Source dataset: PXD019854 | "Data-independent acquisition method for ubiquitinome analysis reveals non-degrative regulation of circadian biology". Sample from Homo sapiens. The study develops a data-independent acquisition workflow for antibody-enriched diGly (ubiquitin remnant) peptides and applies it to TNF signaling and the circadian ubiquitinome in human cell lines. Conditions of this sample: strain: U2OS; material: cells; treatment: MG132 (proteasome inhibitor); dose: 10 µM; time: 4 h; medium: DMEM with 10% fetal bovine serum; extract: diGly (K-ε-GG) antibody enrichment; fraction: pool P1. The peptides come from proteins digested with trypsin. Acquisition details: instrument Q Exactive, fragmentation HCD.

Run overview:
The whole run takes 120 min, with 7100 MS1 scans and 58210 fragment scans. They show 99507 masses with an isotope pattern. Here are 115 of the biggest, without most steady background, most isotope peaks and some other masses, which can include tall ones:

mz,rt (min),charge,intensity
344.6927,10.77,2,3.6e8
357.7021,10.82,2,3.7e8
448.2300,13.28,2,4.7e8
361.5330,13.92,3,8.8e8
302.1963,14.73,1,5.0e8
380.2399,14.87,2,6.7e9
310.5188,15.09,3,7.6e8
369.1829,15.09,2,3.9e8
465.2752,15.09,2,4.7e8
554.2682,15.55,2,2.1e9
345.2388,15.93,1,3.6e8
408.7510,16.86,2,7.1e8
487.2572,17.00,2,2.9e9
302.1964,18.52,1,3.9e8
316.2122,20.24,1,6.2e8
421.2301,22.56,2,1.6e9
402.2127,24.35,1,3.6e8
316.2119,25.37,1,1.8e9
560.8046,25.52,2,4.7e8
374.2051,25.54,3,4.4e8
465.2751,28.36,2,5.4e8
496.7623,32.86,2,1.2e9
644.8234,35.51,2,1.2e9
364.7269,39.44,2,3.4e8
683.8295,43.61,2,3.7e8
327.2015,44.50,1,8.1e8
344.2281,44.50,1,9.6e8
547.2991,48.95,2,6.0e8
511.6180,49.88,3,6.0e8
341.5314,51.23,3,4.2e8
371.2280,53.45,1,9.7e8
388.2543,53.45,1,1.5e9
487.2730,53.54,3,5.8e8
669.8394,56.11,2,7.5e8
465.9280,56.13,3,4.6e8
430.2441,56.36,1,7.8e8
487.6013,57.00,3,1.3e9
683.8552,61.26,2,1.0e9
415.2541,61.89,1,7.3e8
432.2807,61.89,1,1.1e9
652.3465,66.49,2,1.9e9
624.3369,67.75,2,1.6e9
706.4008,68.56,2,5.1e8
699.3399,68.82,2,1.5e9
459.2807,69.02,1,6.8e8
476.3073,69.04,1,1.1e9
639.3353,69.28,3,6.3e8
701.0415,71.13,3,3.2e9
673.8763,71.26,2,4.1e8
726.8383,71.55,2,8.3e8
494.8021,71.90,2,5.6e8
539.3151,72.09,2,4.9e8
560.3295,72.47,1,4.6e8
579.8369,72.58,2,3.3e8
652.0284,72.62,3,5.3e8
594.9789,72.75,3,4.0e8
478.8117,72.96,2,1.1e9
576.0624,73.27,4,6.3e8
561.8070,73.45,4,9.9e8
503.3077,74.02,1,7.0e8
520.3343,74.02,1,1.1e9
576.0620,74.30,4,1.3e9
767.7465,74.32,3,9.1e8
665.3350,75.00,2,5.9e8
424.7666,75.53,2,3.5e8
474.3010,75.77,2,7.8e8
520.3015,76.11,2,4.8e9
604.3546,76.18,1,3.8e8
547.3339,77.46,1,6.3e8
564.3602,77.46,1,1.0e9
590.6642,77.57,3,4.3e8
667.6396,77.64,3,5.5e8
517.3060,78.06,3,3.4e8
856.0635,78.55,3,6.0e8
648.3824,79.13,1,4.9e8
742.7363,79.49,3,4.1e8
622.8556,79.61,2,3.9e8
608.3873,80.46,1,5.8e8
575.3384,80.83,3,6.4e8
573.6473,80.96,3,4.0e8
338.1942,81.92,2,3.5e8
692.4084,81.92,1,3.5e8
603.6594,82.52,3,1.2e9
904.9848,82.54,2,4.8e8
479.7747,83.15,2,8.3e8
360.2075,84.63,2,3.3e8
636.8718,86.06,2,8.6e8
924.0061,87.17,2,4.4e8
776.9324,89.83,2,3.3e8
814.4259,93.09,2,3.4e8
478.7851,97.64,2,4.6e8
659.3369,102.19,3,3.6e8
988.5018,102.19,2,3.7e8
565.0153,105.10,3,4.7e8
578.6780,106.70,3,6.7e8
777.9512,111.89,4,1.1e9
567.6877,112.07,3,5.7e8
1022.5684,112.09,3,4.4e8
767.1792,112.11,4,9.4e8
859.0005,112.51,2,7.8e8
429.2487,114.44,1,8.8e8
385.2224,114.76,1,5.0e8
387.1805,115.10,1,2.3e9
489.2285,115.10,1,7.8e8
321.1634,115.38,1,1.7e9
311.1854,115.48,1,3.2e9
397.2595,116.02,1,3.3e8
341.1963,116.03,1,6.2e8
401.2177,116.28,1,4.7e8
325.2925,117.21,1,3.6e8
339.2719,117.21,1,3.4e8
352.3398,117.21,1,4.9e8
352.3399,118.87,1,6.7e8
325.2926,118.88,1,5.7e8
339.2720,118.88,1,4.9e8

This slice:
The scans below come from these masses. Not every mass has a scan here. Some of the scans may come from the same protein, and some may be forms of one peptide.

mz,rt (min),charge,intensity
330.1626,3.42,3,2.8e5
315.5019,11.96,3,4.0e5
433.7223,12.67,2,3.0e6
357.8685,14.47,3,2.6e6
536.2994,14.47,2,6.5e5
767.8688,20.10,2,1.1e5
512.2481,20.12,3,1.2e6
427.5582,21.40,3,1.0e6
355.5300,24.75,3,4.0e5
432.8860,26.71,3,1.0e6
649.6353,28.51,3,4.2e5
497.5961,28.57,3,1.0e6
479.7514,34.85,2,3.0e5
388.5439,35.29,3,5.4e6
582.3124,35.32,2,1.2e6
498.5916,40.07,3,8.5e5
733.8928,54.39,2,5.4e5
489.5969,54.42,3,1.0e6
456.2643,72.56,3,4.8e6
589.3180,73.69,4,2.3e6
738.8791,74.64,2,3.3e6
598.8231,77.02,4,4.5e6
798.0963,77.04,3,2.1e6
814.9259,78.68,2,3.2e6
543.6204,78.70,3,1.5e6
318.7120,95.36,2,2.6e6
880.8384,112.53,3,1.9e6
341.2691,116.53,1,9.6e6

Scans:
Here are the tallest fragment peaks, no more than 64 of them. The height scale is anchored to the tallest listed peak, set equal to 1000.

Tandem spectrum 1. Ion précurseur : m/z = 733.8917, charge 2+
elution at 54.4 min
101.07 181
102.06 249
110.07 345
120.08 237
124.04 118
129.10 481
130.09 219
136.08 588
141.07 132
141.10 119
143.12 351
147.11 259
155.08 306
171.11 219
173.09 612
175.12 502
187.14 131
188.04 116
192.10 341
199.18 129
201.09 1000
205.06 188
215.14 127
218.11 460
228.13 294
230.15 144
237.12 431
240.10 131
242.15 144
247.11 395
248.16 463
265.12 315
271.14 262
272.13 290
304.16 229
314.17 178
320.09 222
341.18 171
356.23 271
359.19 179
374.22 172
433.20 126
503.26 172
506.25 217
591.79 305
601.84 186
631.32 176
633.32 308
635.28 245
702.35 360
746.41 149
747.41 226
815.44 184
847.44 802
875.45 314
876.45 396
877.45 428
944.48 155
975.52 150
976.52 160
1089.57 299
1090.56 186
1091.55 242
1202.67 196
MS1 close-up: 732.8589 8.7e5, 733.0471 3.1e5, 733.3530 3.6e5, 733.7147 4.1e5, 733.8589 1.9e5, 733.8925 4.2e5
Labelled peaks: 102.06 (imm E) | 129.10 (y1-H2O) | 130.09 (y1-NH3) | 136.08 (imm Y) | 147.11 (y1) | 230.15 (y2-H2O) | 237.12 (a2) | 247.11 (b2-H2O) | 248.16 (y2) | 265.12 (b2) | 359.19 (y3-H2O) | 506.25 (y4) | 601.84 (y9^2+) | 847.44 (y7) | 1089.57 (y8) | 1202.67 (y9)
Suggested sequence: YTLK(gg)IVEEETK
Estimated probability: 0.99
Further peaks fit a co-eluting peptide: VAGM(ox)DVELTVEER [z=2] - 171.11 (b2) | 175.12 (y1) | 228.13 (b3) | 304.16 (y2) | 433.20 (y3) | 633.32 (y5) | 746.41 (y6) | 875.45 (y7)

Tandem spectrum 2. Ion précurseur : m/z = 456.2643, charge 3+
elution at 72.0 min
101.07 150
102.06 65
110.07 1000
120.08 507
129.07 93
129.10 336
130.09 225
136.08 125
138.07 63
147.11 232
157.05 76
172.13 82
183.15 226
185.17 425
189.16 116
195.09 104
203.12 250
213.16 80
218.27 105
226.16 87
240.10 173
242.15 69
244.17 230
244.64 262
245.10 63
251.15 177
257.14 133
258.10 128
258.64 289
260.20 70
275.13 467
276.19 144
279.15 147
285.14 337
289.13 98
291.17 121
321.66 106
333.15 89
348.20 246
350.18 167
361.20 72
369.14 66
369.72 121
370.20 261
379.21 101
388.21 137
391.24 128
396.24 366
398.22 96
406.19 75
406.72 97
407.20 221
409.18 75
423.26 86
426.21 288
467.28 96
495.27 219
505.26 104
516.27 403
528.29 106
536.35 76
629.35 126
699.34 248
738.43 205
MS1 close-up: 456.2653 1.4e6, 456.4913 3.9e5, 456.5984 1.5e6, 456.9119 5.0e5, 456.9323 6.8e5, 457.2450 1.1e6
Labelled peaks: 101.07 (imm Q) | 110.07 (imm H) | 120.08 (imm F) | 129.10 (y1-H2O) | 130.09 (y1-NH3) | 138.07 (b2^2+) | 147.11 (y1) | 226.16 (y2-H2O) | 244.17 (y2) | 258.64 (b4^2+) | 275.13 (b2) | 348.20 (internal PIH) | 369.72 (y6^2+) | 370.20 (b3-H2O) | 379.21 (internal HLQ) | 388.21 (b3) | 391.24 (y3) | 398.22 (internal IHF) | 495.27 (internal PIHF) | 516.27 (b4) | 528.29 (y4) | 629.35 (b5) | 738.43 (y6)
Suggested sequence: HHLQIPIHFPK
Estimated probability: 0.99

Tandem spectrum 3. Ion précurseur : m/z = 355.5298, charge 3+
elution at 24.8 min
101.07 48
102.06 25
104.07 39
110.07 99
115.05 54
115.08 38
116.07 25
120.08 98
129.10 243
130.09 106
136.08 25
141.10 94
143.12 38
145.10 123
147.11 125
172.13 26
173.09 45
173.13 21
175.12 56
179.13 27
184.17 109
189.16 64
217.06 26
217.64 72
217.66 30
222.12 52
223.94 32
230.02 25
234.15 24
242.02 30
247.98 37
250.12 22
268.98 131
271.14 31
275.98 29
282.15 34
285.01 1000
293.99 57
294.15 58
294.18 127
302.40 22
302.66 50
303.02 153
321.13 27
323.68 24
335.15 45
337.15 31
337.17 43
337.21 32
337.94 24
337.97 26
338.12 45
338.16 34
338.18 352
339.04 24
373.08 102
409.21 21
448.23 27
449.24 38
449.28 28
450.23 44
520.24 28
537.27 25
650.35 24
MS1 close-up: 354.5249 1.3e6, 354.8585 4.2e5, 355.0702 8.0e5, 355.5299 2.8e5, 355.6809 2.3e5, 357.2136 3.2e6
Labelled peaks: 101.07 (imm Q) | 120.08 (imm F) | 129.10 (y1-H2O) | 130.09 (y1-NH3) | 145.10 (a2) | 147.11 (y1) | 173.09 (b2) | 294.18 (y2) | 409.21 (y3) | 520.24 (y4-NH3) | 537.27 (y4) | 650.35 (y5)
Suggested sequence: TAK(gg)LQDFK
Estimated probability: 0.99

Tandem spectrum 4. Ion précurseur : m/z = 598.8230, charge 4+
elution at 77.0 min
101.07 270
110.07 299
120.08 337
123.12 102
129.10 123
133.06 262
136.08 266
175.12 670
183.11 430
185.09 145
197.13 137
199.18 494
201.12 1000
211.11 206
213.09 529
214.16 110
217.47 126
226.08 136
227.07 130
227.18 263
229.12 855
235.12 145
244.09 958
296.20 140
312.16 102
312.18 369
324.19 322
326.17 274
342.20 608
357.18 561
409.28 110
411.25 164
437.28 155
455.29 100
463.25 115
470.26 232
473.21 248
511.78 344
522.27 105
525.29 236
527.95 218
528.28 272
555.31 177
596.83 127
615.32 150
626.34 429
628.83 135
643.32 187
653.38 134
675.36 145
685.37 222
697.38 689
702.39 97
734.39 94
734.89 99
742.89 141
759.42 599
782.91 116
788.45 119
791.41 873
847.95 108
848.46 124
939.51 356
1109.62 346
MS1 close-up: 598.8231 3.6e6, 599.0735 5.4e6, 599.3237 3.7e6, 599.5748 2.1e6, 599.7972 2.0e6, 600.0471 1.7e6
Labelled peaks: 101.07 (imm Q) | 110.07 (imm H) | 175.12 (y1) | 185.09 (internal PD-CO) | 199.18 (internal II-CO) | 201.12 (a2) | 211.11 (b2-H2O) | 213.09 (internal PD) | 227.18 (internal II) | 229.12 (b2) | 244.09 (internal DQ) | 312.18 (y2) | 324.19 (b3-H2O) | 326.17 (internal LPD) | 342.20 (b3) | 357.18 (internal IDQ) | 411.25 (y3) | 437.28 (b4-H2O) | 455.29 (b4) | 470.26 (y7^2+) | 473.21 (internal PDLM(ox)) | 525.29 (y4) | 527.95 (y13^3+) | 528.28 (y13^3+ iso1) | 555.31 (y9^2+) | 596.83 (y10-CH4SO^2+) | 626.34 (y5) | 628.83 (y10^2+) | 653.38 (y11-CH4SO^2+) | 685.37 (y11^2+) | 697.38 (y6) | 742.89 (y12^2+) | 759.42 (y13-CH4SO^2+) | 791.41 (y13^2+) | 847.95 (y14^2+) | 848.46 (b14^2+) | 939.51 (y7) | 1109.62 (y9)
Suggested sequence: EVIIDQLPDLM(ox)GLK(gg)ATNVHR
Estimated probability: 0.99

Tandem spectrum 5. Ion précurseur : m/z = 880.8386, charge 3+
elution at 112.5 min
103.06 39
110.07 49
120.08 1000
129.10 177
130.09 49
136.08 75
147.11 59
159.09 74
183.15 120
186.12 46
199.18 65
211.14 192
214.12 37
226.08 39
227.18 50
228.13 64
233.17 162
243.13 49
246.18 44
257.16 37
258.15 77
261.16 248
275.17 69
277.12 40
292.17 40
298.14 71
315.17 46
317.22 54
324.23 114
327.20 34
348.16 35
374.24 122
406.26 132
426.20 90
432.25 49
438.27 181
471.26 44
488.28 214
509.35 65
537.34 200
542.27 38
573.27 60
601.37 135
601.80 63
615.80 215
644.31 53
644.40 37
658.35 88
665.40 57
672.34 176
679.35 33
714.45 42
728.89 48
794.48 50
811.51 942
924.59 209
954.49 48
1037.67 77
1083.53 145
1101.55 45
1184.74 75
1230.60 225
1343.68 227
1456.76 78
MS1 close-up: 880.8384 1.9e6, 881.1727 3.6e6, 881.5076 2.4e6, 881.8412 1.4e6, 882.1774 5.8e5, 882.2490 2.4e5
Labelled peaks: 110.07 (imm H) | 120.08 (imm F) | 129.10 (y1-H2O) | 130.09 (y1-NH3) | 147.11 (y1) | 159.09 (imm W) | 183.15 (internal LP-CO) | 186.12 (internal NV-CO) | 199.18 (internal LL-CO) | 211.14 (internal LP) | 214.12 (internal NV) | 227.18 (internal LL) | 228.13 (internal IN) | 233.17 (internal FL-CO) | 243.13 (b2) | 257.16 (y2-H2O) | 258.15 (y2-NH3) | 261.16 (internal FL) | 275.17 (y2) | 277.12 (internal EF) | 324.23 (internal LLP) | 327.20 (internal INV) | 348.16 (internal FAE) | 374.24 (y3) | 406.26 (y7^2+) | 438.27 (internal PLIN) | 471.26 (y4-NH3) | 488.28 (y4) | 537.34 (internal PLINV) | 542.27 (b9^2+) | 601.37 (y5) | 615.80 (b10^2+) | 665.40 (internal PLINVQ) | 672.34 (b11^2+) | 679.35 (b5) | 714.45 (y6) | 728.89 (b12^2+) | 794.48 (y7-NH3) | 811.51 (y7) | 924.59 (y8) | 954.49 (b8) | 1037.67 (y9) | 1083.53 (b9) | 1184.74 (y10) | 1230.60 (b10) | 1343.68 (b11) | 1456.76 (b12)
Suggested sequence: ELLWHGFAEFLIFLLPLINVQK
Estimated probability: 0.98

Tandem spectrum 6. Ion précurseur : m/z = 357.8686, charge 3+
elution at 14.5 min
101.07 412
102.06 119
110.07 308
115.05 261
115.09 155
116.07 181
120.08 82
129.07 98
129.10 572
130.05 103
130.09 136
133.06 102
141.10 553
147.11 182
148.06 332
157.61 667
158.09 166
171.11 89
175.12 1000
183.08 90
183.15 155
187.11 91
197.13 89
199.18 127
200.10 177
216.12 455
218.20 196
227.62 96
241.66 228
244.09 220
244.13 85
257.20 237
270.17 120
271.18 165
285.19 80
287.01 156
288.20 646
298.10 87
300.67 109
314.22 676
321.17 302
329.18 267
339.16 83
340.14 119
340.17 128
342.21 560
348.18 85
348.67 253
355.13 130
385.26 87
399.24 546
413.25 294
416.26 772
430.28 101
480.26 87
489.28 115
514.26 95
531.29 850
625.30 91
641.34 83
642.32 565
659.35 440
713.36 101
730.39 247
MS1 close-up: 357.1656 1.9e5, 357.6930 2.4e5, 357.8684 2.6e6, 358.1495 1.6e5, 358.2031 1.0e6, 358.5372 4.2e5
Labelled peaks: 101.07 (imm Q) | 158.09 (y1-NH3) | 171.11 (internal VA) | 175.12 (y1) | 200.10 (internal AQ) | 244.09 (internal QD) | 271.18 (y2-NH3) | 288.20 (y2) | 314.22 (a2) | 321.17 (y5-H2O^2+) | 342.21 (b2) | 385.26 (a3) | 399.24 (y3-NH3) | 413.25 (b3) | 416.26 (y3) | 514.26 (y4-NH3) | 531.29 (y4) | 641.34 (y5-H2O) | 642.32 (y5-NH3) | 659.35 (y5) | 713.36 (y6-NH3) | 730.39 (y6)
Suggested sequence: K(gg)VAQDQLR
Estimated probability: 0.99

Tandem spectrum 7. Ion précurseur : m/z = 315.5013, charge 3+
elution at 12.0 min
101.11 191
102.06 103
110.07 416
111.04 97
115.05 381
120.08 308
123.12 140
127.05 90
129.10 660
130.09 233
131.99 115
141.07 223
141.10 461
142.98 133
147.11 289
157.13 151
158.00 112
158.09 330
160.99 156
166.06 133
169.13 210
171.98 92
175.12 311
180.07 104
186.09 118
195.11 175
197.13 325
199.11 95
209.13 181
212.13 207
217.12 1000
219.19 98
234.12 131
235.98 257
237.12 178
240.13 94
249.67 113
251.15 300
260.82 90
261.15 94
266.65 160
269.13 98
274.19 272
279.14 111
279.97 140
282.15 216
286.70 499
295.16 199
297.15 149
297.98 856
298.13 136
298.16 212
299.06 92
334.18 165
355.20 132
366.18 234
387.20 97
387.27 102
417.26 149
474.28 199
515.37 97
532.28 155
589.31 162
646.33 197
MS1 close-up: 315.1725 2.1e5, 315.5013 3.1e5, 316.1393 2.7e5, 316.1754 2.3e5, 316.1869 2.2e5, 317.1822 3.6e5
Labelled peaks: 158.09 (a2) | 175.12 (y1) | 186.09 (b2) | 209.13 (y2^2+) | 295.16 (y4^2+) | 417.26 (y2) | 474.28 (y3) | 589.31 (y4) | 646.33 (y5)
Suggested sequence: NALGDGK(gg)R
Estimated probability: 0.99

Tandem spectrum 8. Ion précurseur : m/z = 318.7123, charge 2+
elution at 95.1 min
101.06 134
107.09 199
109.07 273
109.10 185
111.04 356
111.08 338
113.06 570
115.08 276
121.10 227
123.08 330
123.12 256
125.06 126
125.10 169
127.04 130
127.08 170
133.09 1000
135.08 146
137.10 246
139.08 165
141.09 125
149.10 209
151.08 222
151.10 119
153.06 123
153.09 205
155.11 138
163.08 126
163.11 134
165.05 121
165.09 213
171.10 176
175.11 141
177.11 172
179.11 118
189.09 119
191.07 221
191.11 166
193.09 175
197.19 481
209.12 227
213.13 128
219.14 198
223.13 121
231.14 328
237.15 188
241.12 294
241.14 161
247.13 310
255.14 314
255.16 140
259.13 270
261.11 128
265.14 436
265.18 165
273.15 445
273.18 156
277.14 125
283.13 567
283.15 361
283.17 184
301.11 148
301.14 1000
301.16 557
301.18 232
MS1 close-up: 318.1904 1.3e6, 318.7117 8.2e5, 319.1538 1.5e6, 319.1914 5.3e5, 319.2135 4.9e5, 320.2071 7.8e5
Labelled peaks: nothing assigned
Suggested sequence: none found

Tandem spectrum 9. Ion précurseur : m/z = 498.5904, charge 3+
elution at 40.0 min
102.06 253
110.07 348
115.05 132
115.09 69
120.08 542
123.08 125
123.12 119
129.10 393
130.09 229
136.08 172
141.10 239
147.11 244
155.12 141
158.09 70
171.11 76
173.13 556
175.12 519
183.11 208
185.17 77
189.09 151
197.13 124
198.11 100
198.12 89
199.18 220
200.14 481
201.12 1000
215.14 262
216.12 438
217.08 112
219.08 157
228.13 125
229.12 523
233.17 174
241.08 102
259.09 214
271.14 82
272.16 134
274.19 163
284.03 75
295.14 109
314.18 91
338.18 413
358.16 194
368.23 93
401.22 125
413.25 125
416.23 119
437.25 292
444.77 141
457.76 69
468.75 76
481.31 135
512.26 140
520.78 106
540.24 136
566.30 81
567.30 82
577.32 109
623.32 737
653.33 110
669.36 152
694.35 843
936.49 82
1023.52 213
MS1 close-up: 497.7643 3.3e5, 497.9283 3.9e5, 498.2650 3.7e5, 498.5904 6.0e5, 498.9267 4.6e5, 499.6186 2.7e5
Labelled peaks: 102.06 (imm E) | 136.08 (imm Y) | 158.09 (y1-NH3) | 175.12 (y1) | 201.12 (a2) | 229.12 (b2) | 274.19 (y2) | 358.16 (b3) | 401.22 (internal SK(gg)A) | 437.25 (y3) | 468.75 (y7^2+) | 512.26 (y8^2+) | 566.30 (y4) | 623.32 (y5) | 694.35 (y6) | 936.49 (y7) | 1023.52 (y8)
Suggested sequence: VEEISK(gg)AGEYVR
Estimated probability: 0.99

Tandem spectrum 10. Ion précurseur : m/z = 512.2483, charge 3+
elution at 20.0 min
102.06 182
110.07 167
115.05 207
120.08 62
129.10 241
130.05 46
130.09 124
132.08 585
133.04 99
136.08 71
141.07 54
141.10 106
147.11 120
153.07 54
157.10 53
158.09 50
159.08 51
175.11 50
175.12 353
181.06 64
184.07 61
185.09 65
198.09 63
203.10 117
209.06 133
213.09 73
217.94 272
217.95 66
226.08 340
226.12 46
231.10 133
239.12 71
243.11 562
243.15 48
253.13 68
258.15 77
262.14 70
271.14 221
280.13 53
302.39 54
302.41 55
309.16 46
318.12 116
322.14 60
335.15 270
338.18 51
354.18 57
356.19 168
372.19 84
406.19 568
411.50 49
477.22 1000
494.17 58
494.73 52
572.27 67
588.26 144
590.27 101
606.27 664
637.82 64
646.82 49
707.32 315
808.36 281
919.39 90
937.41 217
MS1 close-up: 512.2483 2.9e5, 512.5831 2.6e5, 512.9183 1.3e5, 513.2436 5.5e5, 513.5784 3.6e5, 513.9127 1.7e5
Labelled peaks: 102.06 (imm E) | 133.04 (imm C(cam)) | 158.09 (y1-NH3) | 175.11 (internal TT-CO) | 175.12 (y1) | 185.09 (internal TT-H2O) | 203.10 (internal TT) | 213.09 (internal ET-H2O) | 226.08 (b2-NH3) | 231.10 (internal ET) | 239.12 (y4^2+) | 243.11 (b2) | 318.12 (y2-NH3) | 335.15 (y2) | 338.18 (b3-H2O) | 354.18 (internal K(gg)E-H2O) | 356.19 (b3) | 372.19 (internal K(gg)E) | 406.19 (y3) | 477.22 (y4) | 588.26 (y5-H2O) | 590.27 (y9^2+) | 606.27 (y5) | 637.82 (y10-H2O^2+) | 646.82 (y10^2+) | 707.32 (y6) | 808.36 (y7) | 919.39 (y8-H2O) | 937.41 (y8)
Suggested sequence: NQLK(gg)ETTEAAC(cam)R
Estimated probability: 0.99

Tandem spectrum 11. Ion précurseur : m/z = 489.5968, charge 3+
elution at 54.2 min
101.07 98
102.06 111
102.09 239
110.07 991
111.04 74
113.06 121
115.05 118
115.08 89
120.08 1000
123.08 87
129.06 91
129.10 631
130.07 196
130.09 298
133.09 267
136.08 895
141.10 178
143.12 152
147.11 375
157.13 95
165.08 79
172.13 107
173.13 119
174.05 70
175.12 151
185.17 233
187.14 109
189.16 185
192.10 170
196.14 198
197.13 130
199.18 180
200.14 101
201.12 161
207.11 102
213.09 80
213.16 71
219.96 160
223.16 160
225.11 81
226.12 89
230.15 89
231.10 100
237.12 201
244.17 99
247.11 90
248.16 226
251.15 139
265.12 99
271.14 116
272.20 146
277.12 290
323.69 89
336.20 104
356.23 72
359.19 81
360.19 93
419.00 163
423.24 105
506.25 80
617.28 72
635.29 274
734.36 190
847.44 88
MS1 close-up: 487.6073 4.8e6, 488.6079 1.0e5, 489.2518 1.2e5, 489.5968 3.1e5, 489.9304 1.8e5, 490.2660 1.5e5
The same neutral mass as scan 1, in a different charge state and at about the same time. The peaks in common include that scan's b2, y1, y2, y4 and y7.
Labelled peaks: 102.06 (imm E) | 129.10 (y1-H2O) | 130.09 (y1-NH3) | 136.08 (imm Y) | 147.11 (y1) | 230.15 (y2-H2O) | 237.12 (a2) | 247.11 (b2-H2O) | 248.16 (y2) | 265.12 (b2) | 359.19 (y3-H2O) | 360.19 (b3-H2O) | 506.25 (y4) | 617.28 (y5-H2O) | 635.29 (y5) | 734.36 (y6) | 847.44 (y7)
Suggested sequence: YTLK(gg)IVEEETK
Estimated probability: 0.99

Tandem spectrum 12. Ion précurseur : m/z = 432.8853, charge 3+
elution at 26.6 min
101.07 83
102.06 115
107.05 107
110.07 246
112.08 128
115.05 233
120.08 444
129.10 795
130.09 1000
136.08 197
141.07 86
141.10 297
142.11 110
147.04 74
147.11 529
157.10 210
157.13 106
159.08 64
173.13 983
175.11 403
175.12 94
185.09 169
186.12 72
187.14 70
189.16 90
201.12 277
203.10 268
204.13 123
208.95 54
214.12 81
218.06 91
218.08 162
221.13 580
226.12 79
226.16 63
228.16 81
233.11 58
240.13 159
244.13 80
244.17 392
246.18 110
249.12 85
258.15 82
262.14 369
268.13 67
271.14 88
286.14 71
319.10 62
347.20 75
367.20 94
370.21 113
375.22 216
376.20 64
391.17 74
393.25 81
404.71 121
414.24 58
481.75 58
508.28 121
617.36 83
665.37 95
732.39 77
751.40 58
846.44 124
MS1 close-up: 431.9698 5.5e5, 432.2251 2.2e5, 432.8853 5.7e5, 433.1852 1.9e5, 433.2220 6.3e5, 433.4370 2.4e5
Labelled peaks: 120.08 (imm F) | 129.10 (y1-H2O) | 130.09 (y1-NH3) | 147.11 (y1) | 175.11 (a2) | 185.09 (b2-H2O) | 203.10 (b2) | 244.13 (y2-H2O) | 262.14 (y2) | 286.14 (b3-H2O) | 375.22 (y3) | 617.36 (y4) | 732.39 (y5) | 846.44 (y6)
Suggested sequence: TTTFNDK(gg)IDK
Estimated probability: 0.99

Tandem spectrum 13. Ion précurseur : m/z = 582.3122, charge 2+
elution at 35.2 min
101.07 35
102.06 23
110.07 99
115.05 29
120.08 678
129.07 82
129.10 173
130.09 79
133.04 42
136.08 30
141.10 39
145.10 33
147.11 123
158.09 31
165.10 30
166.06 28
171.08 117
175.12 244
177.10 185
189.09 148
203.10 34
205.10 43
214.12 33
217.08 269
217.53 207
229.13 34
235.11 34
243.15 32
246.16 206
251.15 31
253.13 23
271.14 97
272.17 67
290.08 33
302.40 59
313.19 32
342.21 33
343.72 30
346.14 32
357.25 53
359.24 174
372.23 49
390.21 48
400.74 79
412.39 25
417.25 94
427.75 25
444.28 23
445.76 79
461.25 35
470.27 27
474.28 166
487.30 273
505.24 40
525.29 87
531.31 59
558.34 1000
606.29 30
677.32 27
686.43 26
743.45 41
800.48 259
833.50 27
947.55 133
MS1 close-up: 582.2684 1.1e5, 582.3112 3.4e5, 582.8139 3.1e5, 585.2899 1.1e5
Labelled peaks: 101.07 (imm Q) | 120.08 (imm F) | 158.09 (y1-NH3) | 175.12 (y1) | 189.09 (a2) | 217.08 (b2) | 229.13 (y2-NH3) | 246.16 (y2) | 313.19 (internal AQL) | 342.21 (y3-NH3) | 346.14 (b3-H2O) | 359.24 (y3) | 390.21 (internal FK(gg)) | 400.74 (y6^2+) | 461.25 (internal FK(gg)A) | 470.27 (y4-NH3) | 474.28 (y7^2+) | 487.30 (y4) | 505.24 (internal DFK(gg)) | 558.34 (y5) | 606.29 (b4) | 677.32 (b5) | 800.48 (y6) | 947.55 (y7)
Suggested sequence: TDFK(gg)AQLAR
Estimated probability: 0.99

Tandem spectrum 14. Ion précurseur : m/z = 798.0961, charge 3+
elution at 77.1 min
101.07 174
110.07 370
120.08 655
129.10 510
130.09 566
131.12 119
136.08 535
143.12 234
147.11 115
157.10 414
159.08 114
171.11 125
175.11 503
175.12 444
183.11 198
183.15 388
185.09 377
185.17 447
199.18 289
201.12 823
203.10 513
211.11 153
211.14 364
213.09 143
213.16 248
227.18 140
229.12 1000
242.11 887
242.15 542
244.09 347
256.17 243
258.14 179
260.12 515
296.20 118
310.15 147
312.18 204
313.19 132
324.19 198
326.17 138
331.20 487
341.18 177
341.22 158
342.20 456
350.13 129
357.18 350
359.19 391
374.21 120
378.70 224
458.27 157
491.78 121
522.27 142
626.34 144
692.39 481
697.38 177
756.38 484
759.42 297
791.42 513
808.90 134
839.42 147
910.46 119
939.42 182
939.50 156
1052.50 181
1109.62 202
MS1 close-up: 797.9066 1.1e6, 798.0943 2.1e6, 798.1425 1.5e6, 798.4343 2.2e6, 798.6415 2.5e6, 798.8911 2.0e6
The same neutral mass as scan 4, at another charge and at about the same time. Shared peaks include that scan's b3, y1, y2, y5, y6, y7, y9 and y13^2+.
Labelled peaks: 101.07 (imm Q) | 110.07 (imm H) | 175.12 (y1) | 201.12 (a2) | 211.11 (b2-H2O) | 229.12 (b2) | 312.18 (y2) | 324.19 (b3-H2O) | 326.17 (internal LPD) | 342.20 (b3) | 357.18 (internal IDQ) | 626.34 (y5) | 697.38 (y6) | 759.42 (y13-CH4SO^2+) | 791.42 (y13^2+) | 939.50 (y7) | 1109.62 (y9)
Suggested sequence: EVIIDQLPDLM(ox)GLK(gg)ATNVHR
Estimated probability: 0.90
Further peaks fit a co-eluting peptide: TTGVVLDSGDGVTHAVPIYEGFAM(ox)PHSIM(ox)R [z=4] - 203.10 (b2) | 260.12 (b3) | 359.19 (b4) | 522.27 (y4) | 756.38 (y6)

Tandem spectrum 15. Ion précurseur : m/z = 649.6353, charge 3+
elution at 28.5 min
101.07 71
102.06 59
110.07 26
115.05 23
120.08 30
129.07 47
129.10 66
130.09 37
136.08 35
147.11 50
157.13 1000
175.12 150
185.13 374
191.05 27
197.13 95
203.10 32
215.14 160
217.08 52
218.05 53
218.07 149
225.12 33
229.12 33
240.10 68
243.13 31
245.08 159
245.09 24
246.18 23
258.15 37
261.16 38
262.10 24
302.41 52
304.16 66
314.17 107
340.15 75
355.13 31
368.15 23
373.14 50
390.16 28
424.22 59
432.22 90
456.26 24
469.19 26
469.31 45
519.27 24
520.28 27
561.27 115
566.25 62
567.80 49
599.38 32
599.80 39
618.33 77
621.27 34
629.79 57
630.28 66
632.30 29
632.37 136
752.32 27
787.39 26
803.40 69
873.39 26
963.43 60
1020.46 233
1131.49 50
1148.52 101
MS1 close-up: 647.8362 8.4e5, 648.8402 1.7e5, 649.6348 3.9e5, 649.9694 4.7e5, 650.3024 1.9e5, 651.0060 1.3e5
Labelled peaks: 101.07 (imm Q) | 102.06 (imm E) | 157.13 (a2) | 175.12 (y1) | 185.13 (b2) | 215.14 (internal IE-CO) | 217.08 (internal DE-CO) | 225.12 (internal IE-H2O) | 229.12 (internal ID) | 243.13 (internal IE) | 245.08 (internal DE) | 304.16 (y2) | 314.17 (b3) | 355.13 (internal DEQ-H2O) | 373.14 (internal DEQ) | 432.22 (y3) | 561.27 (y4) | 566.25 (y8-NH3^2+) | 629.79 (y9-H2O^2+) | 630.28 (y9-NH3^2+) | 752.32 (y11-NH3^2+) | 803.40 (y5) | 963.43 (y6) | 1020.46 (y7) | 1131.49 (y8-NH3) | 1148.52 (y8)
Suggested sequence: AIEIDEQQGC(cam)K(gg)EQER
Estimated probability: 0.99

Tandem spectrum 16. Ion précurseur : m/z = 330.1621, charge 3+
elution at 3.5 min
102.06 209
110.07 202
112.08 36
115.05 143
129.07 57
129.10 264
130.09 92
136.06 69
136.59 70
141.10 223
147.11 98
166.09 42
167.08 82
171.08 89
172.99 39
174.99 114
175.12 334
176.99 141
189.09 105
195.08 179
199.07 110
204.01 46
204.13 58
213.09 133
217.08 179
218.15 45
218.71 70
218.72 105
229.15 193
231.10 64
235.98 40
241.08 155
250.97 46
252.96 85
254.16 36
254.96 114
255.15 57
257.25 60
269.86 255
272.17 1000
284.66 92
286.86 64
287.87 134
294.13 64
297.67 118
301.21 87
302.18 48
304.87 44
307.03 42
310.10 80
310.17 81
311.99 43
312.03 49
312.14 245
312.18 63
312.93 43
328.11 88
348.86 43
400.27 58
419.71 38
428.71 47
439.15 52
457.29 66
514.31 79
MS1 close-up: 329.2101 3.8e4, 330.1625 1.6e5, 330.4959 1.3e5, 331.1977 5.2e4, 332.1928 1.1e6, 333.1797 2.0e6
Labelled peaks: 102.06 (a1) | 136.59 (y2^2+) | 175.12 (y1) | 231.10 (a2) | 241.08 (b2-H2O) | 254.16 (y2-H2O) | 255.15 (y2-NH3) | 272.17 (y2) | 328.11 (b3-H2O) | 514.31 (y3)
Suggested sequence: EESEK(gg)PR
Estimated probability: 0.80

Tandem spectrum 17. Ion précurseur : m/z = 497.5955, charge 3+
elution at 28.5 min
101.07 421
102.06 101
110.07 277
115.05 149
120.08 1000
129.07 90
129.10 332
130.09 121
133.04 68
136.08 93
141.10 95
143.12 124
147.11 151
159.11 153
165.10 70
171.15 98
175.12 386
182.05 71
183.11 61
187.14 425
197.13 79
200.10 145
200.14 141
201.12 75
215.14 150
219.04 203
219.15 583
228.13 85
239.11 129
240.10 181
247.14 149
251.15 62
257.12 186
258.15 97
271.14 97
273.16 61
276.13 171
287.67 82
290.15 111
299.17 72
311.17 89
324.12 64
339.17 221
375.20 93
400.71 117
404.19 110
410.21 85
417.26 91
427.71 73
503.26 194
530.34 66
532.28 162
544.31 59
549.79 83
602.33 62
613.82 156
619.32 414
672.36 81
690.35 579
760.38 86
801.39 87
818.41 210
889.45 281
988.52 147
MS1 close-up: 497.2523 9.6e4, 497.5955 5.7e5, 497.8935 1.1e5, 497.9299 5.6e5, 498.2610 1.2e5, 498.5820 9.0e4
Labelled peaks: 101.07 (imm Q) | 120.08 (imm F) | 175.12 (y1) | 200.10 (internal AQ) | 200.14 (internal QV-CO) | 219.15 (a2) | 228.13 (internal QV) | 247.14 (b2) | 257.12 (internal QQ) | 271.14 (internal AQA) | 276.13 (internal FQ) | 290.15 (y2) | 299.17 (internal QVA) | 375.20 (b3) | 400.71 (y6-H2O^2+) | 404.19 (internal FQQ) | 503.26 (b4) | 532.28 (y3) | 549.79 (y9-H2O^2+) | 602.33 (b5) | 613.82 (y10-H2O^2+) | 619.32 (y4) | 690.35 (y5) | 801.39 (y6-NH3) | 818.41 (y6) | 889.45 (y7) | 988.52 (y8)
Suggested sequence: VFQQVAQASK(gg)DR
Estimated probability: 0.99

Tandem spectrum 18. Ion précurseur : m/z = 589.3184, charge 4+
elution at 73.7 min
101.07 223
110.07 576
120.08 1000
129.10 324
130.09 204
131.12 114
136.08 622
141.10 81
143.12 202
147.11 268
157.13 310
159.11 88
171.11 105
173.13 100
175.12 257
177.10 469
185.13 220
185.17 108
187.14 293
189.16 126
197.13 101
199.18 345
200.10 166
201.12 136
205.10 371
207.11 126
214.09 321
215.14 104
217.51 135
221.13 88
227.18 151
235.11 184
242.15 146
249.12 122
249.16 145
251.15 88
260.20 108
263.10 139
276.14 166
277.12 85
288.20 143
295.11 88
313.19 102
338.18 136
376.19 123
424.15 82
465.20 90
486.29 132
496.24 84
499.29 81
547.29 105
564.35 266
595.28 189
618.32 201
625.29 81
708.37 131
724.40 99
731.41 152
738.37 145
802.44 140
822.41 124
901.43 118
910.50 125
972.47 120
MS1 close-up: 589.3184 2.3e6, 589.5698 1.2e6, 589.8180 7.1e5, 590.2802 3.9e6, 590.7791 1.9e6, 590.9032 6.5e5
Labelled peaks: 101.07 (imm Q) | 110.07 (imm H) | 136.08 (imm Y) | 157.13 (a2) | 175.12 (y1) | 185.13 (b2) | 313.19 (b3) | 338.18 (y2) | 595.28 (y4) | 708.37 (y5) | 822.41 (y6)
Suggested sequence: IAQLSDIHAVK(gg)ELNLQEYR
Estimated probability: 0.90
Further peaks fit a co-eluting peptide: FM(ox)EFVSVSVTHPELK [z=3] - 147.11 (y1) | 260.20 (y2) | 295.11 (b2) | 424.15 (b3) | 486.29 (y4) | 724.40 (y6) | 910.50 (y8)

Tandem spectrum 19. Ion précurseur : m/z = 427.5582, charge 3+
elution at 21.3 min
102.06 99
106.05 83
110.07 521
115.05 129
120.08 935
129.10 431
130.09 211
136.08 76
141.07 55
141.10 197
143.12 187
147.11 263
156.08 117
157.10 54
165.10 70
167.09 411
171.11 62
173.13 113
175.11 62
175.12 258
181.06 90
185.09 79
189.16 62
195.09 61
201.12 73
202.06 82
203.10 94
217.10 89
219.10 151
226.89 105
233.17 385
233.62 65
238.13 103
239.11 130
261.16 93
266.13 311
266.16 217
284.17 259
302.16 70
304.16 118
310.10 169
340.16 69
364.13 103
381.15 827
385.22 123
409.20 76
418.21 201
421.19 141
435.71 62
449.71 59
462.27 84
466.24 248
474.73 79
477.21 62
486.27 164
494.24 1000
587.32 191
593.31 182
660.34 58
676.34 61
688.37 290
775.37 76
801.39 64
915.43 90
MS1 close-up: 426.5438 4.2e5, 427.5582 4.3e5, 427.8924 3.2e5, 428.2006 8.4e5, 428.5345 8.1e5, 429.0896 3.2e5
Labelled peaks: 110.07 (imm H) | 129.10 (y1-H2O) | 130.09 (y1-NH3) | 147.11 (y1) | 167.09 (a1) | 173.13 (internal VT-CO) | 175.11 (internal TT-CO) | 185.09 (internal TT-H2O) | 195.09 (b1) | 201.12 (internal VT) | 203.10 (internal TT) | 238.13 (a2) | 239.11 (internal TH) | 266.13 (b2) | 266.16 (y2-H2O) | 284.17 (y2) | 340.16 (internal TTH) | 381.15 (b3) | 385.22 (y3) | 466.24 (a4) | 486.27 (y4) | 494.24 (b4) | 587.32 (y5) | 593.31 (b5) | 676.34 (b6-H2O) | 688.37 (y6)
Suggested sequence: (cam)-HADIVTTTTHK
Estimated probability: 0.70
Other possibilities: H(cam)ADIVTTTTHK, 0.20

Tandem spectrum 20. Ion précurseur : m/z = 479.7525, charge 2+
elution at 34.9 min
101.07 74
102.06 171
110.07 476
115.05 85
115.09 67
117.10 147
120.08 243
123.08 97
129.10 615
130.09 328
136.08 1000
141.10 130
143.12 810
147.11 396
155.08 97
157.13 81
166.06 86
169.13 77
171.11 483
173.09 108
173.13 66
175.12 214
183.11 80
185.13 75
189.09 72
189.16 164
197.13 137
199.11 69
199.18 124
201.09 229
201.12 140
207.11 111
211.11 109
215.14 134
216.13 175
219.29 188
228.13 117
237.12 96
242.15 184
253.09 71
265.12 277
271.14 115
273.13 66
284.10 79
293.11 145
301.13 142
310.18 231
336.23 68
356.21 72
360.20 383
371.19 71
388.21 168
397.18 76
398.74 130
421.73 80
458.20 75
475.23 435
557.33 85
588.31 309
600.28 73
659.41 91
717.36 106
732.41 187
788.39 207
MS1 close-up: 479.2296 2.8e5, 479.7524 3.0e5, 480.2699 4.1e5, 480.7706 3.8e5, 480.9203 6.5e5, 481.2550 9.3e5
Labelled peaks: 101.07 (a1) | 102.06 (imm E) | 175.12 (y1) | 242.15 (b2) | 360.20 (y3) | 371.19 (b3) | 588.31 (y5) | 717.36 (y6)
Suggested sequence: QIEDLQGR
Estimated probability: 0.45
Other possibilities: QIELDQGR, 0.45

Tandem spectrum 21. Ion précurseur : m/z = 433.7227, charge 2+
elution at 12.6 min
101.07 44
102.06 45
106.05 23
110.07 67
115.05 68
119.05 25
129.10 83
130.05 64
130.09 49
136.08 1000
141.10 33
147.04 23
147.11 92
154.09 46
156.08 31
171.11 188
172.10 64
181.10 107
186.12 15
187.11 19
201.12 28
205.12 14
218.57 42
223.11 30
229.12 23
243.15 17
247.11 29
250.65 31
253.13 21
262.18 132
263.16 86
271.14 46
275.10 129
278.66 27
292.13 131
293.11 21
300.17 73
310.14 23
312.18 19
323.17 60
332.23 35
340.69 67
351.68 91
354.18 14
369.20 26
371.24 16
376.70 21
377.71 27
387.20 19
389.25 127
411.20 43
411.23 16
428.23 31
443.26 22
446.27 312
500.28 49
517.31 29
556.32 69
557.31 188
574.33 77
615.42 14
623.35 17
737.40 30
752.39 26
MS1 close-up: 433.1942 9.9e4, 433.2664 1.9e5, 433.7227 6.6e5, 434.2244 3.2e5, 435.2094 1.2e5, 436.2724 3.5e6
Labelled peaks: nothing assigned
Suggested sequence: unidentified

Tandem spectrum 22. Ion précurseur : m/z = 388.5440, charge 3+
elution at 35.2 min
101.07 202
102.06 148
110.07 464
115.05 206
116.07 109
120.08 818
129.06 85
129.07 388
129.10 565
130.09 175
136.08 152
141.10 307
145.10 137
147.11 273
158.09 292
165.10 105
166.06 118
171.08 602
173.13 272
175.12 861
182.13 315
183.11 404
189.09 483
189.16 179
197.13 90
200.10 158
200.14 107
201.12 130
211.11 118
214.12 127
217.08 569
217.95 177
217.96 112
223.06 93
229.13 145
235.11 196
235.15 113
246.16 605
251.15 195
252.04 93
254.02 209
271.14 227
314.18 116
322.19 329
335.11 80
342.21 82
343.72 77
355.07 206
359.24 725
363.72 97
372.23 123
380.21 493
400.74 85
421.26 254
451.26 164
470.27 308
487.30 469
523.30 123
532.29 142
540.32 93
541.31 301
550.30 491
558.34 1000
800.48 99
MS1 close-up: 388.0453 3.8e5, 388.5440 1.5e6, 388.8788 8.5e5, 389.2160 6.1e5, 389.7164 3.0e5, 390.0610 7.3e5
Same neutral mass as scan 13, in a different charge state and at about the same time. Shared peaks include scan 13's b2, y1, y2, y3, y4, y5, y6 and y6^2+.
Labelled peaks: 101.07 (imm Q) | 120.08 (imm F) | 158.09 (y1-NH3) | 175.12 (y1) | 189.09 (a2) | 200.10 (internal AQ) | 217.08 (b2) | 229.13 (y2-NH3) | 246.16 (y2) | 314.18 (internal K(gg)A) | 342.21 (y3-NH3) | 359.24 (y3) | 400.74 (y6^2+) | 470.27 (y4-NH3) | 487.30 (y4) | 541.31 (y5-NH3) | 558.34 (y5) | 800.48 (y6)
Suggested sequence: TDFK(gg)AQLAR
Estimated probability: 0.99

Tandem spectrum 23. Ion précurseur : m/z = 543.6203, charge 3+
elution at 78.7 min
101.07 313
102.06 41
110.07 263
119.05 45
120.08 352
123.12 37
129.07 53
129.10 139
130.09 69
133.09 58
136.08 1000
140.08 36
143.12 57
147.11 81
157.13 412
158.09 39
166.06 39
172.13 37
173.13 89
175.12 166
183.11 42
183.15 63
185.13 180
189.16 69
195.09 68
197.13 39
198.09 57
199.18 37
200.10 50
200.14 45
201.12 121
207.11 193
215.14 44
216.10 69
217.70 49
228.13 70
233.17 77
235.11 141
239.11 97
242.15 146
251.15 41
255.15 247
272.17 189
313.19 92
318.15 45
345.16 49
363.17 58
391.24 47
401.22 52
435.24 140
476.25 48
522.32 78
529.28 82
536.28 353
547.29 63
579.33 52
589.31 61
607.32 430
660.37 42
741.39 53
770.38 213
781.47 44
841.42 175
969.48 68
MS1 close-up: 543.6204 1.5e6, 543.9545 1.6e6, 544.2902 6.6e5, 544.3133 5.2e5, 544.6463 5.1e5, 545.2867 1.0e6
Labelled peaks: 101.07 (imm Q) | 120.08 (imm F) | 136.08 (imm Y) | 157.13 (a2) | 158.09 (y1-NH3) | 175.12 (y1) | 185.13 (b2) | 198.09 (internal QS-H2O) | 200.10 (internal QA) | 207.11 (internal SF-CO) | 216.10 (internal QS) | 235.11 (internal SF) | 242.15 (internal LQ) | 255.15 (y2-NH3) | 272.17 (y2) | 313.19 (b3) | 345.16 (internal QSF-H2O) | 363.17 (internal QSF) | 435.24 (y3) | 476.25 (internal LQSF) | 529.28 (b5-H2O) | 536.28 (y4) | 547.29 (b5) | 589.31 (y5-H2O) | 607.32 (y5) | 660.37 (b6) | 770.38 (y6) | 841.42 (y7) | 969.48 (y8)
Suggested sequence: ALQSFIQAYATYPR
Estimated probability: 0.99

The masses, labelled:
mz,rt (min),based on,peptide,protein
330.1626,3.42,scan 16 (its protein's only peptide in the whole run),EESEK(gg)PR (uncertain),"CBX1, if the peptide is right (rests on one peptide)"
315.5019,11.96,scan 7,NALGDGK(gg)R,TTC3
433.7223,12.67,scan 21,unknown,-
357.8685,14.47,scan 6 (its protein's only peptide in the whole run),K(gg)VAQDQLR,MAN1A1 (rests on one peptide)
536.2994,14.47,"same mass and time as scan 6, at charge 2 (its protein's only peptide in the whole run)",K(gg)VAQDQLR,MAN1A1 (rests on one peptide)
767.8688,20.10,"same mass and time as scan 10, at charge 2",NQLK(gg)ETTEAAC(cam)R,GSTK1
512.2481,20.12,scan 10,NQLK(gg)ETTEAAC(cam)R,GSTK1
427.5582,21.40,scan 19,(cam)-HADIVTTTTHK (site uncertain),SHMT2
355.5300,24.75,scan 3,TAK(gg)LQDFK,SHMT2
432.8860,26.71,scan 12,TTTFNDK(gg)IDK,TTC3
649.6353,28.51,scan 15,AIEIDEQQGC(cam)K(gg)EQER,FGFR1OP2
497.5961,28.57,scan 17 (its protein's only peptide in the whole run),VFQQVAQASK(gg)DR,SERPINE1 (rests on one peptide)
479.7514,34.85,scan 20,QIEDLQGR (only a guess),"TTC3, if the peptide is right"
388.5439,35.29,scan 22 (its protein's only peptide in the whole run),TDFK(gg)AQLAR,POP7 (rests on one peptide)
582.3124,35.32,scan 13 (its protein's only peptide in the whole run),TDFK(gg)AQLAR,POP7 (rests on one peptide)
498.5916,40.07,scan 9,VEEISK(gg)AGEYVR,TTC3
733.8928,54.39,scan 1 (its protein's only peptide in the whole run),YTLK(gg)IVEEETK,MFAP1 (rests on one peptide)
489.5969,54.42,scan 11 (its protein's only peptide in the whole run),YTLK(gg)IVEEETK,MFAP1 (rests on one peptide)
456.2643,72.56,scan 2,HHLQIPIHFPK,GSTK1
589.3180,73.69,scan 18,IAQLSDIHAVK(gg)ELNLQEYR,LRP6
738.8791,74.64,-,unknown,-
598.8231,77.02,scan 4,EVIIDQLPDLM(ox)GLK(gg)ATNVHR,LRP6
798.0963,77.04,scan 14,EVIIDQLPDLM(ox)GLK(gg)ATNVHR,LRP6
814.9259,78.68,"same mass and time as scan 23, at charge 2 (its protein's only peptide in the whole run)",ALQSFIQAYATYPR,DDX31 (rests on one peptide)
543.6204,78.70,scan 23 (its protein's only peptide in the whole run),ALQSFIQAYATYPR,DDX31 (rests on one peptide)
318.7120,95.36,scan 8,unknown,-
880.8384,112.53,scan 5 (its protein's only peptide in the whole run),ELLWHGFAEFLIFLLPLINVQK,PEX2 (rests on one peptide)
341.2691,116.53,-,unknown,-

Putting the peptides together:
- Scans 2 and 10: 2 peptides of Glutathione S-transferase kappa 1 (GSTK1, Q9Y2Q3). These scans cover residues 75-85 and 166-177 of its 226 residues.
- Scans 3 and 19: 2 peptides of Serine hydroxymethyltransferase, mitochondrial (SHMT2, P34897). These scans cover residues 270-280 and 462-469 of its 504 residues.
- Scans 4, 14 and 18: 2 peptides of Low-density lipoprotein receptor-related protein 6 (LRP6, O75581). These scans cover residues 566-585 and 1185-1203 of its 1613 residues.
- Scans 7, 9 and 12: 3 peptides of E3 ubiquitin-protein ligase TTC3 (TTC3, P53804). These scans cover residues 283-290, 697-706 and 1191-1202 of its 2025 residues. Scan 20 may belong here too.